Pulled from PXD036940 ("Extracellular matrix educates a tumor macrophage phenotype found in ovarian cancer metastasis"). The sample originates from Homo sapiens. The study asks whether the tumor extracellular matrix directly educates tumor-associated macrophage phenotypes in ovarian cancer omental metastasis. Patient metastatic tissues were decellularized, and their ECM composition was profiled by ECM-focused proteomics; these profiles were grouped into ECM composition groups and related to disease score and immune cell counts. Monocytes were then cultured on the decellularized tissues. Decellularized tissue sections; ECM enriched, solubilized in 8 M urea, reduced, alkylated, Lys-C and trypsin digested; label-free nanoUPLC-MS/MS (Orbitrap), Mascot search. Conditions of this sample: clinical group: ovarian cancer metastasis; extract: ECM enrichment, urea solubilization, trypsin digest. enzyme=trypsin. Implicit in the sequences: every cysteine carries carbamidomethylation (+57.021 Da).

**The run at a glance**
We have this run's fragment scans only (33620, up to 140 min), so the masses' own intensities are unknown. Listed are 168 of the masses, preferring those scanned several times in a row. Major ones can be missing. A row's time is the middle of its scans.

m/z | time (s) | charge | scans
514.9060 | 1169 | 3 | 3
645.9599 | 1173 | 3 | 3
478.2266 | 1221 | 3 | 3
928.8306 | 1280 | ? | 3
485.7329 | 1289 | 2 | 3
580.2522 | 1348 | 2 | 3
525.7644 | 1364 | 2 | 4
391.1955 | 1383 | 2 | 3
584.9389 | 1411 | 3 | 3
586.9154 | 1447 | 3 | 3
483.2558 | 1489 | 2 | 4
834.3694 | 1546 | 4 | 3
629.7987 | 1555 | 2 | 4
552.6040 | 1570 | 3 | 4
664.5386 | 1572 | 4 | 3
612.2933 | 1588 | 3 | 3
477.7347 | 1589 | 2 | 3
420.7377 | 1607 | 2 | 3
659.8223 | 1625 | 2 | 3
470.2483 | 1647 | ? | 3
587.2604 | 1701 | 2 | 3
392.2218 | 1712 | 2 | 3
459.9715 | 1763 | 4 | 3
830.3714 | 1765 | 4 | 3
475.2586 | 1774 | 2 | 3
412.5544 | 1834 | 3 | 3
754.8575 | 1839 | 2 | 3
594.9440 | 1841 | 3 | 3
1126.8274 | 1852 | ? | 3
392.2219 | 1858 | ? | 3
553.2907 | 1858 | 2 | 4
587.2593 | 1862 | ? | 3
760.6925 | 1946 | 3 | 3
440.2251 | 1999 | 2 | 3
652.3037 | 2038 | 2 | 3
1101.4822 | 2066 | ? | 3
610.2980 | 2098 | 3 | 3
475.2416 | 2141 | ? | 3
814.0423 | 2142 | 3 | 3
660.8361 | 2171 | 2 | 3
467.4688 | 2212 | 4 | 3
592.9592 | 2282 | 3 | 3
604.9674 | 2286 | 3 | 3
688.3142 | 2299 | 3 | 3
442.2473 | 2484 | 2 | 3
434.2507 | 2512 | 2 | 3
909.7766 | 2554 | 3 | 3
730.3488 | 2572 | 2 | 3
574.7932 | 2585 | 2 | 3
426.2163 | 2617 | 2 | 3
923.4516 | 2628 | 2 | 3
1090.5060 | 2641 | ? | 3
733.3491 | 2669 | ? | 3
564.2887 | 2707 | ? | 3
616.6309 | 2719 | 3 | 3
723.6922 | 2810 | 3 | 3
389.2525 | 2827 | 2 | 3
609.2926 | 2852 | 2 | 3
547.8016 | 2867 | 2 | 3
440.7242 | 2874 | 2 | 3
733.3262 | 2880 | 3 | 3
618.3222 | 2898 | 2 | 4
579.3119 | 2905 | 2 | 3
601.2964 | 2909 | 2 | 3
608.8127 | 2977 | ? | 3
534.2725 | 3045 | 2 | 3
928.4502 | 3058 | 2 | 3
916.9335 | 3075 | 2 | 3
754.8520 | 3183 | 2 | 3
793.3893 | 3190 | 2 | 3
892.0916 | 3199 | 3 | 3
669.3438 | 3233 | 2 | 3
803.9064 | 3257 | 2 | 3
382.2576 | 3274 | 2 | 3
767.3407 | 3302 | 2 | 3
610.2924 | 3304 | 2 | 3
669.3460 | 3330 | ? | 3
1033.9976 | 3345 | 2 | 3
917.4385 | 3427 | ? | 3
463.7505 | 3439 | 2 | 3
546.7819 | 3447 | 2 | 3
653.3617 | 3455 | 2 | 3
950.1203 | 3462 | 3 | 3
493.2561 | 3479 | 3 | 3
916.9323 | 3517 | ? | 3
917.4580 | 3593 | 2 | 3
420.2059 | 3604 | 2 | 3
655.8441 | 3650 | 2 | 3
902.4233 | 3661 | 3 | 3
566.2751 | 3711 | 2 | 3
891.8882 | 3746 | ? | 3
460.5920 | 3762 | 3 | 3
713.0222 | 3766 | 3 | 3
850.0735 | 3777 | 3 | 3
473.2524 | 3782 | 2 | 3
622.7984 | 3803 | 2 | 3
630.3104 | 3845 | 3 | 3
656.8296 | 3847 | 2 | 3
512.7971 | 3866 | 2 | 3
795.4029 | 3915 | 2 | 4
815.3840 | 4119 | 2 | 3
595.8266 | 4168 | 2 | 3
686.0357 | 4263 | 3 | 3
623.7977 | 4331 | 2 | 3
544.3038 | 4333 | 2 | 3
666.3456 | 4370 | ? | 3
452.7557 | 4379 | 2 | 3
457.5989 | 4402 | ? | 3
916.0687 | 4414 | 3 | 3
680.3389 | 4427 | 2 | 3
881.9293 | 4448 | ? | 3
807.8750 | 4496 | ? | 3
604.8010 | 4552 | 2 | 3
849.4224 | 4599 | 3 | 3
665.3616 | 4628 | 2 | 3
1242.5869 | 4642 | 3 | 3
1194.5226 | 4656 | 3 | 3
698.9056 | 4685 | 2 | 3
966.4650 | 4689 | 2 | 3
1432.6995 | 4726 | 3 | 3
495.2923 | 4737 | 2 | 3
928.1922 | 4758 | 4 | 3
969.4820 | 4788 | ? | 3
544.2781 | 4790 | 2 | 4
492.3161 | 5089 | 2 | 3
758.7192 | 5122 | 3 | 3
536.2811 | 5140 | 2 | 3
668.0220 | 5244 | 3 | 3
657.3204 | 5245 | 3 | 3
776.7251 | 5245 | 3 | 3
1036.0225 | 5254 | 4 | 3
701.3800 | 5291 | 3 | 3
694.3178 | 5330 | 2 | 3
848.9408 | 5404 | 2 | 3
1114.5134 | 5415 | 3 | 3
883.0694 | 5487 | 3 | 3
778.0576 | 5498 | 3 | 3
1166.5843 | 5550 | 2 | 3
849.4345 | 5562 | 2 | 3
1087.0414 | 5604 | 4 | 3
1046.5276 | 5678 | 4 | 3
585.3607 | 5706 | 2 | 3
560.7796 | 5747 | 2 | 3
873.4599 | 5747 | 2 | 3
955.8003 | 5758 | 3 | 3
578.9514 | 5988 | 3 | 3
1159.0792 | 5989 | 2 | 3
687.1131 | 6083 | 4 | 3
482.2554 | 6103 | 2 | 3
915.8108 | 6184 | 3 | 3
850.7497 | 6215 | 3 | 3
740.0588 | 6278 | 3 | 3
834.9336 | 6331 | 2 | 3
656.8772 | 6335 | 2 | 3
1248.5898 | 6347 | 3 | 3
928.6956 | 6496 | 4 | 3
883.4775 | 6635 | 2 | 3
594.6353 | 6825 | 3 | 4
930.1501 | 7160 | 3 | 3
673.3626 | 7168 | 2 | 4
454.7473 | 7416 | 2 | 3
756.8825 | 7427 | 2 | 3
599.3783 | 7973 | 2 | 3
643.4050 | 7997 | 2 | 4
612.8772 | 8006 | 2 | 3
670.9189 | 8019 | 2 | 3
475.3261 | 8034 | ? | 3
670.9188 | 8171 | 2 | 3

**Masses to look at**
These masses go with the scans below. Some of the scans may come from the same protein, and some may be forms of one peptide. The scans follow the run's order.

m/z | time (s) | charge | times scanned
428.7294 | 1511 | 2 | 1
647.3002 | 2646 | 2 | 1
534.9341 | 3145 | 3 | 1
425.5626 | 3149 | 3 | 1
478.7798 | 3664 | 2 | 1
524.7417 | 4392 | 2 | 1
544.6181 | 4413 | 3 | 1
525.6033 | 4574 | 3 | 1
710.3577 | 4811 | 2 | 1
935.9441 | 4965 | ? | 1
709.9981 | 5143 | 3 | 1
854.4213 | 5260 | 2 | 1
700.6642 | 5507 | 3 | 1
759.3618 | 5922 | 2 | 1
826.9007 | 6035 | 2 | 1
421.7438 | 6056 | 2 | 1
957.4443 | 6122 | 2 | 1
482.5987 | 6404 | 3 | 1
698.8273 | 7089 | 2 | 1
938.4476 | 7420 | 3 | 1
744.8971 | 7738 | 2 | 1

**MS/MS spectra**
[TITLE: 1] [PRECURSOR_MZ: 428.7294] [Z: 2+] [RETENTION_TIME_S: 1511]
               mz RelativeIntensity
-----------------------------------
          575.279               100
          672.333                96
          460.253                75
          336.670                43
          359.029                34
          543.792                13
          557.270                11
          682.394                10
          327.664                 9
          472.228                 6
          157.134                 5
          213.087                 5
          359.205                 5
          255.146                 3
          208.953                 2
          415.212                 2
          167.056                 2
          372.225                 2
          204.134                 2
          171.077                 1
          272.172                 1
Peptide: IAPDTSPR, confident
From: S-formylglutathione hydrolase (ESD, P10768)
What each peak is: y(2) 272.172 | y(3) 359.205 | y(4) 460.253 | y(5) 575.279 | y(6) 672.333 | y(6)++ 336.670 | y(2)-NH3 255.146 | y(5)-H2O 557.270 | y(6)-H2O++ 327.664 | a(2) 157.134 | internal-PD 213.087

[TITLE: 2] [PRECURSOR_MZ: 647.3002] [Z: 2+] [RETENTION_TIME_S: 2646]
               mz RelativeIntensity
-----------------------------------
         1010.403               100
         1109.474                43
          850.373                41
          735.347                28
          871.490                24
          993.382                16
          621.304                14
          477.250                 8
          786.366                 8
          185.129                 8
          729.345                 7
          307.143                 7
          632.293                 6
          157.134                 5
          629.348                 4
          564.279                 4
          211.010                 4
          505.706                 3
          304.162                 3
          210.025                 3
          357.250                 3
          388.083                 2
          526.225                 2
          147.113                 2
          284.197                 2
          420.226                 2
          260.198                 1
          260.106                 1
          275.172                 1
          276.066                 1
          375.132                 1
Peptide: ALVCDNGSGLCK, confident
From: Actin, aortic smooth muscle (ACTA2, P62736) (or a close relative)
What each peak is: y(1) 147.113 | y(2) 307.143 | y(3) 420.226 | y(4) 477.250 | y(5) 564.279 | y(6) 621.304 | y(7) 735.347 | y(8) 850.373 | y(9) 1010.403 | y(9)++ 505.706 | y(10) 1109.474 | b(2) 185.129 | b(3) 284.197 | y(9)-NH3 993.382 | a(2) 157.134 | internal-VC 260.106 | internal-CD 276.066 | internal-VCD 375.132

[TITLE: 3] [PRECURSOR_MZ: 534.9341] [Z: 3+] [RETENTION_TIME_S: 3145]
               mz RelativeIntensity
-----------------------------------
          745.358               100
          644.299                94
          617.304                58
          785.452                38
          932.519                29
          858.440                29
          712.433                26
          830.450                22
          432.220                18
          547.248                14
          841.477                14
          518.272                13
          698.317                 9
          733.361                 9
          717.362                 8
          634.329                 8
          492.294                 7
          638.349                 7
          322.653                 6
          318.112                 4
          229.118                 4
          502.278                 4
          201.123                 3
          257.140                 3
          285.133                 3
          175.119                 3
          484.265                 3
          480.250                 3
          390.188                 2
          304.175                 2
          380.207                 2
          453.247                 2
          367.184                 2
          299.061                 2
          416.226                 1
Peptide: RFPTDQLTPDQER, confident
From: Myeloperoxidase (MPO, P05164)
What each peak is: y(1) 175.119 | y(3) 432.220 | y(4) 547.248 | y(5) 644.299 | y(5)++ 322.653 | b(2) 304.175 | b(4) 502.278 | b(5) 617.304 | b(6) 745.358 | b(7) 858.440 | b(8)++ 480.250 | b(4)-H2O 484.265 | a(6) 717.362 | a(7) 830.450

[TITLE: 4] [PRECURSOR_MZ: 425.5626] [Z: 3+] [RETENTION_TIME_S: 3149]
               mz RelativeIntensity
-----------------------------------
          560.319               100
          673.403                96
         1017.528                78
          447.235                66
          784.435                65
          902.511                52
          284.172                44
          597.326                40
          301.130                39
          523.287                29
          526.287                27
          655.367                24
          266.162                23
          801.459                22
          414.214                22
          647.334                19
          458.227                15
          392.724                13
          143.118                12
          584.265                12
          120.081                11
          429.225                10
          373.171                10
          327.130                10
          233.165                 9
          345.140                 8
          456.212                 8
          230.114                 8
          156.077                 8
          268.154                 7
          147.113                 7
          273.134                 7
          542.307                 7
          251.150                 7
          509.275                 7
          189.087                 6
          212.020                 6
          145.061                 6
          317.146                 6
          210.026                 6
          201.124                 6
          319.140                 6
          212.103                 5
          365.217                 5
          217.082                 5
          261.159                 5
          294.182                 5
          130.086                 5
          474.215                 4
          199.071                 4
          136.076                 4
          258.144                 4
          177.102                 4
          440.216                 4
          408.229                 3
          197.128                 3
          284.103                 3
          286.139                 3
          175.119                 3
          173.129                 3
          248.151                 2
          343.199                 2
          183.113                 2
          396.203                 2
Peptide: SGIDTQIIYHK, confident
From: Laminin subunit alpha-4 (LAMA4, Q16363)
What each peak is: y(1) 147.113 | y(2) 284.172 | y(3) 447.235 | y(4) 560.319 | y(5) 673.403 | y(6) 801.459 | y(7) 902.511 | y(8) 1017.528 | y(8)++ 509.275 | b(2) 145.061 | b(3) 258.144 | b(4) 373.171 | b(5) 474.215 | y(1)-NH3 130.086 | y(2)-H2O 266.162 | y(3)-H2O 429.225 | y(4)-H2O 542.307 | y(6)-NH3 784.435 | y(6)-NH3++ 392.724 | b(5)-H2O 456.212 | b(6)-H2O 584.265 | internal-DT-CO 189.087 | internal-DT-H2O 199.071 | internal-TQ-H2O 212.103 | internal-DT 217.082 | internal-TQ 230.114 | internal-YH-CO 273.134 | internal-GID 286.139 | internal-YH 301.130 | internal-DTQ-H2O 327.130 | internal-TQI 343.199 | internal-DTQ 345.140 | internal-IYH 414.214 | internal-IDTQ 458.227 | immonium Y 136.076

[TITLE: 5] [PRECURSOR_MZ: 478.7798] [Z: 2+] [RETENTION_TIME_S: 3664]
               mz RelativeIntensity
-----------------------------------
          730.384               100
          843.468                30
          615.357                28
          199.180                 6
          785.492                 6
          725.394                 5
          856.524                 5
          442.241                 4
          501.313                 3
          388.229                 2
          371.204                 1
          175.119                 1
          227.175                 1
Peptide: LLDNLNVR, confident
From: Dolichyl-diphosphooligosaccharide--protein glycosyltransferase 48 kDa subunit (DDOST, P39656)
What each peak is: y(1) 175.119 | y(3) 388.229 | y(4) 501.313 | y(5) 615.357 | y(6) 730.384 | y(7) 843.468 | b(2) 227.175 | y(3)-NH3 371.204 | a(2) 199.180

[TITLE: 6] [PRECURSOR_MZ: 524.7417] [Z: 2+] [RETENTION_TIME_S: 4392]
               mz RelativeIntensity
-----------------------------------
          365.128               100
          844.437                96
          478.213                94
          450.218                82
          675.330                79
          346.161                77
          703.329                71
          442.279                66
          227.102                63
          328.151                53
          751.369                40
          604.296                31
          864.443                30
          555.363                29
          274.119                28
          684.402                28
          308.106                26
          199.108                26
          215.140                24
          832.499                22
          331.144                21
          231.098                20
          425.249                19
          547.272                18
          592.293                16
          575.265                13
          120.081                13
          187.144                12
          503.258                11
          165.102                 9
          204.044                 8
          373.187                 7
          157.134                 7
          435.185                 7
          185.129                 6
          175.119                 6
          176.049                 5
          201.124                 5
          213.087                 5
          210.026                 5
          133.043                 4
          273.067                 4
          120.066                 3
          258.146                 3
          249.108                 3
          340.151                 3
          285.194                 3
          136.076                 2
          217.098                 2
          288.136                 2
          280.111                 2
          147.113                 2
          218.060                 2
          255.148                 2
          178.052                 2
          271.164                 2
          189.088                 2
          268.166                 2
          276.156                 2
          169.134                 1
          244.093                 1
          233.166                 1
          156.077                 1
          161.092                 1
Peptide: FCGLPQPET, confident
From: Myeloperoxidase (MPO, P05164)
What each peak is: y(1) 120.066 | y(2) 249.108 | y(3) 346.161 | b(2) 308.106 | b(3) 365.128 | b(4) 478.213 | b(5) 575.265 | b(6) 703.329 | y(2)-H2O 231.098 | y(3)-H2O 328.151 | a(2) 280.111 | a(4) 450.218 | a(5) 547.272 | a(6) 675.330 | internal-GLP 268.166 | internal-CGL 331.144 | immonium F 120.081 | immonium C(cam) 133.043

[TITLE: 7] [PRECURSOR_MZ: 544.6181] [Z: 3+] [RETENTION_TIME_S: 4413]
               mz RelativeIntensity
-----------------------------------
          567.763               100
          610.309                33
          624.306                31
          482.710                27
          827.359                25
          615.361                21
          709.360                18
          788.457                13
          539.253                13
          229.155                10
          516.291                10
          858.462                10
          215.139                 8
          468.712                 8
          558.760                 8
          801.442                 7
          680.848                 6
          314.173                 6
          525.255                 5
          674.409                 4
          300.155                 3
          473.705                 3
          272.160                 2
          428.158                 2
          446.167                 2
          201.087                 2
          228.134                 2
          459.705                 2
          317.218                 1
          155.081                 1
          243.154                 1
Peptide: ERGPEEEHLGILGPV, confident
From: Ceruloplasmin (CP, P00450)
What each peak is: y(2) 215.139 | y(3) 272.160 | b(7) 827.359 | b(8)++ 482.710 | b(9)++ 539.253 | b(10)++ 567.763 | b(11)++ 624.306 | b(12)++ 680.848 | b(13)++ 709.360 | b(8)-H2O++ 473.705 | b(10)-H2O++ 558.760 | internal-GP 155.081

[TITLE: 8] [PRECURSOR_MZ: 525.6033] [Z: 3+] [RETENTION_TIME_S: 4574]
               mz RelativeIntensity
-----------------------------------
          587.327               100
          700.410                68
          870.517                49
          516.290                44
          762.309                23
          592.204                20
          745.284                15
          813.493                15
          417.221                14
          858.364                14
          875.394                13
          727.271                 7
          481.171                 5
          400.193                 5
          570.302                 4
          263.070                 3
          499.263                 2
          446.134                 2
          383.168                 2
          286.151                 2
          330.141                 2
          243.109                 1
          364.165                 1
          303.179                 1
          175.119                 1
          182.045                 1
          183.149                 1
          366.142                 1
Peptide: N(deam)M(ox)SNQLGLLAVNQR, fairly confident; else NM(ox)SN(deam)QLGLLAVNQR, doubtful
From: Myeloperoxidase (MPO, P05164)
What each peak is under the best match: y(1) 175.119 | y(2) 303.179 | y(3) 417.221 | y(4) 516.290 | y(5) 587.327 | y(6) 700.410 | y(7) 813.493 | y(8) 870.517 | b(2) 263.070 | b(5) 592.204 | b(7) 762.309 | b(8) 875.394 | y(2)-NH3 286.151 | y(3)-NH3 400.193 | y(4)-NH3 499.263 | y(5)-NH3 570.302 | b(4)-H2O 446.134 | b(7)-NH3 745.284 | b(8)-NH3 858.364 | internal-NQ 243.109 | internal-SNQ 330.141

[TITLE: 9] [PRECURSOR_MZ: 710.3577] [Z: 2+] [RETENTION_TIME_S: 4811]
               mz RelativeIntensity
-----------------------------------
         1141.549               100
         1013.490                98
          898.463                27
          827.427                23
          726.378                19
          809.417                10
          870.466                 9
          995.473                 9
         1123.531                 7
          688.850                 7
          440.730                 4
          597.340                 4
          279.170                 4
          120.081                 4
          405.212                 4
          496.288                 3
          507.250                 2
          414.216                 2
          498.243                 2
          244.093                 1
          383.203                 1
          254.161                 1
Peptide: RPELTETADQFI, confident
From: Laminin subunit alpha-4 (LAMA4, Q16363)
What each peak is: y(2) 279.170 | b(2) 254.161 | b(3) 383.203 | b(4) 496.288 | b(5) 597.340 | b(6) 726.378 | b(7) 827.427 | b(7)++ 414.216 | b(8) 898.463 | b(9) 1013.490 | b(9)++ 507.250 | b(10) 1141.549 | b(7)-H2O 809.417 | b(7)-H2O++ 405.212 | b(8)-H2O++ 440.730 | b(9)-H2O 995.473 | b(9)-H2O++ 498.243 | b(10)-H2O 1123.531 | a(8) 870.466 | internal-DQ 244.093 | immonium F 120.081

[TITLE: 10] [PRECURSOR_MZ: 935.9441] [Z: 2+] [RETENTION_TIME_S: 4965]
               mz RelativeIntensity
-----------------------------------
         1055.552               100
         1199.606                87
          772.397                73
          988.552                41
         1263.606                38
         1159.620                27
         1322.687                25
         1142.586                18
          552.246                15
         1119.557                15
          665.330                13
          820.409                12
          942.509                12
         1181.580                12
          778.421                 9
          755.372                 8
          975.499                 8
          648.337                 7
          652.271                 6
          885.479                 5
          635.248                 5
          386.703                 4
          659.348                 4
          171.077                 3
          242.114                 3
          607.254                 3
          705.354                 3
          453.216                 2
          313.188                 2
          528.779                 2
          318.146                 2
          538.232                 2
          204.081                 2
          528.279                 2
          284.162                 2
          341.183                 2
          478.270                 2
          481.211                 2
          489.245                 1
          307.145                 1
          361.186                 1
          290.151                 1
Peptide: CAPGYYGNPLLIGSTCK, confident
From: Laminin subunit alpha-4 (LAMA4, Q16363)
What each peak is: y(2) 307.145 | y(5) 552.246 | y(6) 665.330 | y(7) 778.421 | y(9) 988.552 | y(11) 1159.620 | y(12) 1322.687 | y(15)++ 820.409 | y(11)-NH3 1142.586 | a(2) 204.081 | internal-PGY 318.146 | internal-PGYY 481.211 | internal-PGYYG 538.232 | internal-PGYYGN 652.271

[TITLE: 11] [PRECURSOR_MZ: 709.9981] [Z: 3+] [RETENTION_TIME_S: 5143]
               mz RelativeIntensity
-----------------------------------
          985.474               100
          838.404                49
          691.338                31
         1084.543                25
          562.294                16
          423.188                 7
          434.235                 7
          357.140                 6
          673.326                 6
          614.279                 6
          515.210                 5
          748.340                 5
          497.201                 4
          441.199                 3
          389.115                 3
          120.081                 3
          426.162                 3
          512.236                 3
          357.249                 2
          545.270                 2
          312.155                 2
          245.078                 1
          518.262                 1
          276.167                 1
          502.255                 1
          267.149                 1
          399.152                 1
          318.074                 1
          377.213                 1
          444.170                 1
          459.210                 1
Peptide: EN(deam)LTAPGSDSAVFFEQGTTR, fairly confident
From: Ceruloplasmin (CP, P00450)
What each peak is: y(2) 276.167 | y(3) 377.213 | y(4) 434.235 | y(5) 562.294 | y(6) 691.338 | y(7) 838.404 | y(8) 985.474 | y(9) 1084.543 | b(2) 245.078 | b(4) 459.210 | y(5)-NH3 545.270 | y(6)-H2O 673.326 | b(4)-H2O 441.199 | b(5)-H2O 512.236 | internal-PGSD 357.140 | internal-PGSDS 444.170 | internal-PGSDSA 515.210 | immonium F 120.081

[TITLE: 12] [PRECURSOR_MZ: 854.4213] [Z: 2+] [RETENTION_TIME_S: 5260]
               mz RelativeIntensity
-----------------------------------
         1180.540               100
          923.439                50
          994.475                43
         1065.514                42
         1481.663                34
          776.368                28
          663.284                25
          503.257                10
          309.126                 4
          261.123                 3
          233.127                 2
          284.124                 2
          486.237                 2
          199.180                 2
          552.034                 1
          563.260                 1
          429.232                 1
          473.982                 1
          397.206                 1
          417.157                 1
Peptide: ILDSVDAAFICPGSSR, confident
From: Hemopexin (HPX, P02790)
What each peak is: y(5) 503.257 | y(6) 663.284 | y(7) 776.368 | y(8) 923.439 | y(9) 994.475 | y(10) 1065.514 | y(11) 1180.540 | y(14) 1481.663 | b(4) 429.232 | a(2) 199.180

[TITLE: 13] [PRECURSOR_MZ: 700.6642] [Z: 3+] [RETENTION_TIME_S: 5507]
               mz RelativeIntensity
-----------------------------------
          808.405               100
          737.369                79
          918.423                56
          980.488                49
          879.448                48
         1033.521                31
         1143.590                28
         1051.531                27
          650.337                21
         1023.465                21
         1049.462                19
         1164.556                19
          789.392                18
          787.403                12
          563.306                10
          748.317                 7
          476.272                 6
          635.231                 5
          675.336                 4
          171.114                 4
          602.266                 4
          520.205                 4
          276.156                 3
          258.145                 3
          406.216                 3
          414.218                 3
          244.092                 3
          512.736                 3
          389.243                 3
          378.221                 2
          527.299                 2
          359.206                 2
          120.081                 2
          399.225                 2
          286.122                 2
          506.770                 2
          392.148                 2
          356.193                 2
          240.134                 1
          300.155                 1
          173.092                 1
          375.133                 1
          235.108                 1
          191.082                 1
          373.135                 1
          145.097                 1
Peptide: VALDFENEMATAASSSSLEK, confident
From: Actin, aortic smooth muscle (ACTA2, P62736) (or a close relative)
What each peak is: y(2) 276.156 | y(3) 389.243 | y(4) 476.272 | y(5) 563.306 | y(6) 650.337 | y(7) 737.369 | y(8) 808.405 | y(9) 879.448 | y(10) 980.488 | y(11) 1051.531 | b(2) 171.114 | b(4) 399.225 | b(6) 675.336 | b(8) 918.423 | b(9) 1049.462 | y(2)-H2O 258.145 | y(11)-H2O 1033.521 | y(12)-H2O 1164.556 | internal-AT-CO 145.097 | internal-AT 173.092 | internal-EN 244.092 | internal-ALD 300.155 | internal-ENE 373.135 | internal-NEM 375.133 | internal-DFE 392.148 | internal-FENE 520.205 | immonium F 120.081

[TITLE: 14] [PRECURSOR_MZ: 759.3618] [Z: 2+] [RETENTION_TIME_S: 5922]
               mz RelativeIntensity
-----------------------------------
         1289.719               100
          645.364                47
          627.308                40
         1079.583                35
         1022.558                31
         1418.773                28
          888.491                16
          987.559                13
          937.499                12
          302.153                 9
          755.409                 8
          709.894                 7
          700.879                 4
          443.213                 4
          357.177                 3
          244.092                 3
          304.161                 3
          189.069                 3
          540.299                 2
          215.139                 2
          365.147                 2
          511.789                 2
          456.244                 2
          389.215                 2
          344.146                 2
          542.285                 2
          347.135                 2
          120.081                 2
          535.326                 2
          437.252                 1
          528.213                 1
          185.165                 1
Peptide: no reliable match
Part of the spectrum fits: MGLVDQLVEPLGPGLKPPEER/3 at m/z 758.74, with b(2) 189.069 | b(3) 302.153 | y(2) 304.161 | y(5) 627.308 | y(6) 755.409 | y(9) 1022.558 | y(10) 1079.583 | y(12) 1289.719 | y(13) 1418.773

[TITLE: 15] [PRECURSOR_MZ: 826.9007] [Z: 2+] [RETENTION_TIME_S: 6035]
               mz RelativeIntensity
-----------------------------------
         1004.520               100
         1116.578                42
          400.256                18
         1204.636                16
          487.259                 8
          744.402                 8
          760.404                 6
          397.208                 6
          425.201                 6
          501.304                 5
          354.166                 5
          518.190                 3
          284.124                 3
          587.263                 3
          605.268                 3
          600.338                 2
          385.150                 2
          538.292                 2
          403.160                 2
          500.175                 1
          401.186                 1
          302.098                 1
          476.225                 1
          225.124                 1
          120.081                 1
Peptide: EDGFSLPYGWTPGVK, fairly confident
From: Myeloperoxidase (MPO, P05164)
What each peak is: y(4) 400.256 | y(5) 501.304 | y(7) 744.402 | y(9) 1004.520 | y(11) 1204.636 | b(3) 302.098 | b(5)-H2O 518.190 | internal-PYGWT 605.268 | immonium F 120.081

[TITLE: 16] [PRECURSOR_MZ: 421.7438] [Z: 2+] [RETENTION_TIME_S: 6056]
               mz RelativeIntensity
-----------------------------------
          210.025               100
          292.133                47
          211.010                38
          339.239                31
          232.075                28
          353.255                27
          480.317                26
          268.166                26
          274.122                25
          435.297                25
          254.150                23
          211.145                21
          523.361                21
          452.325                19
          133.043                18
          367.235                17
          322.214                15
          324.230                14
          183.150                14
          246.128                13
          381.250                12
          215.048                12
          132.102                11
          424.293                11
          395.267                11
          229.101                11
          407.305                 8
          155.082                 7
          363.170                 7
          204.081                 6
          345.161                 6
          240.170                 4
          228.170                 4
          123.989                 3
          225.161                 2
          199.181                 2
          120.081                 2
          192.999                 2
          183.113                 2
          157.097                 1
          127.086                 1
Peptide: VGPLLACI, fairly confident; else VGPLLACL, doubtful
From: Myeloperoxidase (MPO, P05164) (or a close relative)
What each peak is under the best match: y(1) 132.102 | y(2) 292.133 | y(3) 363.170 | b(2) 157.097 | b(3) 254.150 | b(4) 367.235 | b(5) 480.317 | y(2)-H2O 274.122 | y(3)-H2O 345.161 | a(4) 339.239 | a(5) 452.325 | immonium C(cam) 133.043

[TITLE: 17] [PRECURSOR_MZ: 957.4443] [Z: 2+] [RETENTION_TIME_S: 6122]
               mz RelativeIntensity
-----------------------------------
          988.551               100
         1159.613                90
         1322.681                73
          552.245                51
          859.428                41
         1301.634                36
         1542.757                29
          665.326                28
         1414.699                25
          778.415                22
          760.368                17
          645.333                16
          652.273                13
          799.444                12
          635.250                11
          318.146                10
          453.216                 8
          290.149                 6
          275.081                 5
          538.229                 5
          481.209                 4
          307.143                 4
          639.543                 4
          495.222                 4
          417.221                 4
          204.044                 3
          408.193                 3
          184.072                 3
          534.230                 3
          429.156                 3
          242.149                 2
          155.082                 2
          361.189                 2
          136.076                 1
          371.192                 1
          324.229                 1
Against scan 10, this peptide measures about 43.00 Da heavier. Shared peaks include that scan's y(2), y(5), y(6), y(7), y(9), y(11) and y(12).
Peptide: (carb)-CAPGYYGNPLLIGSTCK, fairly confident
From: Laminin subunit alpha-4 (LAMA4, Q16363)
What each peak is: y(2) 307.143 | y(3) 408.193 | y(4) 495.222 | y(5) 552.245 | y(6) 665.326 | y(7) 778.415 | y(9) 988.551 | y(11) 1159.613 | y(12) 1322.681 | y(14) 1542.757 | b(1) 204.044 | b(2) 275.081 | b(4) 429.156 | y(5)-H2O 534.230 | internal-PG 155.082 | internal-PGY 318.146 | internal-PLL 324.229 | internal-PGYY 481.209 | internal-PGYYG 538.229 | internal-PGYYGN 652.273 | immonium Y 136.076

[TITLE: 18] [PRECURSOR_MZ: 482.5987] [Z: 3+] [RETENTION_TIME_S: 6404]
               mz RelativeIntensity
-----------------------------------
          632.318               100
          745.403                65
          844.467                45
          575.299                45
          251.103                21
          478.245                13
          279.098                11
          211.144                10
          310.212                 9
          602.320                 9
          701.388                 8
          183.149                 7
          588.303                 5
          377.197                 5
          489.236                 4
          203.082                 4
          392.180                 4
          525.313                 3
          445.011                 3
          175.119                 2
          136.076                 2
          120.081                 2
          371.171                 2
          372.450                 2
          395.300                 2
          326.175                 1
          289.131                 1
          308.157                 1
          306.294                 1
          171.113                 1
Peptide: DYLPLVLGPTAMR, confident
From: Myeloperoxidase (MPO, P05164)
What each peak is: y(1) 175.119 | y(3) 377.197 | y(4) 478.245 | y(5) 575.299 | y(6) 632.318 | y(7) 745.403 | y(8) 844.467 | b(2) 279.098 | b(3) 392.180 | b(4) 489.236 | b(5) 602.320 | b(6) 701.388 | y(2)-NH3 289.131 | a(2) 251.103 | internal-LG 171.113 | internal-LP-CO 183.149 | internal-LP 211.144 | internal-PLV 310.212 | immonium Y 136.076

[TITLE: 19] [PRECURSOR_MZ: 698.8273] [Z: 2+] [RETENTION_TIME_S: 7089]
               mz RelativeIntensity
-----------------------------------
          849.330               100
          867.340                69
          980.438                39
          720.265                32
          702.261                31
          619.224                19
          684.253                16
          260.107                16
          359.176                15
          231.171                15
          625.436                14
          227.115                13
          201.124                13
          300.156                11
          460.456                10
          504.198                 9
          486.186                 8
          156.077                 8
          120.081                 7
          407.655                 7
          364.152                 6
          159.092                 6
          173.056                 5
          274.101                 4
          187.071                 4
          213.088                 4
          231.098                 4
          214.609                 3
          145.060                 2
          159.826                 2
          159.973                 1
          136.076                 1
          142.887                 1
Peptide: SGETEDTFIADLV, confident
From: Alpha-enolase (ENO1, P06733) (or a close relative)
What each peak is: y(2) 231.171 | b(2) 145.060 | b(3) 274.101 | b(5) 504.198 | b(6) 619.224 | b(7) 720.265 | b(8) 867.340 | b(9) 980.438 | b(5)-H2O 486.186 | b(7)-H2O 702.261 | b(8)-H2O 849.330 | internal-GE 187.071 | internal-ET-H2O 213.088 | internal-ET 231.098 | internal-IAD 300.156 | internal-DTF 364.152 | immonium F 120.081

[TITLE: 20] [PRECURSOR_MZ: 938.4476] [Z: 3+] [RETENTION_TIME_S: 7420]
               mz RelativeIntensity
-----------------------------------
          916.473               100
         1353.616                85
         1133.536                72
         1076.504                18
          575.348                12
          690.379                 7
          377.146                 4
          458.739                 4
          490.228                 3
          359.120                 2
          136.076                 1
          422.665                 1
Peptide: DFNLLEQTETLGVGYGCPEDSLISR, fairly confident
From: Laminin subunit alpha-4 (LAMA4, Q16363)
What each peak is: y(5) 575.348 | y(6) 690.379 | y(8) 916.473 | y(8)++ 458.739 | y(9) 1076.504 | y(10) 1133.536 | y(12) 1353.616 | b(3) 377.146 | b(4) 490.228 | immonium Y 136.076

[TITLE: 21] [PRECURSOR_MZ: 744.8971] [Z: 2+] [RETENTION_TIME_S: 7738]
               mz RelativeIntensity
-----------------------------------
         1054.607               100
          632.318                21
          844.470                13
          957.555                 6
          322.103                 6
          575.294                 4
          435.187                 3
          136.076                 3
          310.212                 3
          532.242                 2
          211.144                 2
Compared with scan 18, the neutral mass is about 43.01 Da heavier. The peaks in common include that scan's y(5), y(6) and y(8). Shifted by that mass: that scan's b(2) to 322.103, b(3) to 435.187, b(4) to 532.242.
Peptide: (carb)-DYLPLVLGPTAMR, fairly confident
From: Myeloperoxidase (MPO, P05164)
What each peak is: y(5) 575.294 | y(6) 632.318 | y(8) 844.470 | y(9) 957.555 | y(10) 1054.607 | b(2) 322.103 | b(3) 435.187 | b(4) 532.242 | internal-LP 211.144 | internal-PLV 310.212 | immonium Y 136.076

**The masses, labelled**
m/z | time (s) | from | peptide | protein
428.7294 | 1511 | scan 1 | IAPDTSPR | ESD
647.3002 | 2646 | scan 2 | ALVCDNGSGLCK | ACTA2 (or a close relative)
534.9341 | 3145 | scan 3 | RFPTDQLTPDQER | MPO
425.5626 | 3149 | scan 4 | SGIDTQIIYHK | LAMA4
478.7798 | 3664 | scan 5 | LLDNLNVR | DDOST
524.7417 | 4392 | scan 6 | FCGLPQPET | MPO
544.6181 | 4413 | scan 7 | ERGPEEEHLGILGPV | CP
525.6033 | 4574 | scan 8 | N(deam)M(ox)SNQLGLLAVNQR (site uncertain) | MPO
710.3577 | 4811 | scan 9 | RPELTETADQFI | LAMA4
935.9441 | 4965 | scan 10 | CAPGYYGNPLLIGSTCK | LAMA4
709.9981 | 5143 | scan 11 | EN(deam)LTAPGSDSAVFFEQGTTR | CP
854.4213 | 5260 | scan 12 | ILDSVDAAFICPGSSR | HPX
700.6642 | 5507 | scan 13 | VALDFENEMATAASSSSLEK | ACTA2 (or a close relative)
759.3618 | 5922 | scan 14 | unlabelled | -
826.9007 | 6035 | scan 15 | EDGFSLPYGWTPGVK | MPO
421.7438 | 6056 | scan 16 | VGPLLACI | MPO (or a close relative)
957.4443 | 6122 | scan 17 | (carb)-CAPGYYGNPLLIGSTCK | LAMA4
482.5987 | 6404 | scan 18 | DYLPLVLGPTAMR | MPO
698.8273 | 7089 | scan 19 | SGETEDTFIADLV | ENO1 (or a close relative)
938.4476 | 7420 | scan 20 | DFNLLEQTETLGVGYGCPEDSLISR | LAMA4
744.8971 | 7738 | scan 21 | (carb)-DYLPLVLGPTAMR | MPO

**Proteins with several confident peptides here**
- Scans 2 and 13: 2 peptides of Actin, aortic smooth muscle (ACTA2, P62736). These scans cover residues 9-20 and 221-240 of its 377 residues. Each could also come from a close relative.
- Scans 3, 6, 8, 15, 16, 18 and 21: 6 peptides of Myeloperoxidase (MPO, P05164). These scans cover residues 204-218, 236-248, 355-368, 461-473, 605-613 and 657-664 of its 745 residues. 1 of the peptides could also come from a close relative.
- Scans 4, 9, 10, 17 and 20: 4 peptides of Laminin subunit alpha-4 (LAMA4, Q16363). These scans cover residues 169-185, 656-666, 871-882 and 1211-1235 of its 1823 residues.
- Scans 7 and 11: 2 peptides of Ceruloplasmin (CP, P00450). These scans cover residues 396-415 and 438-452 of its 1065 residues.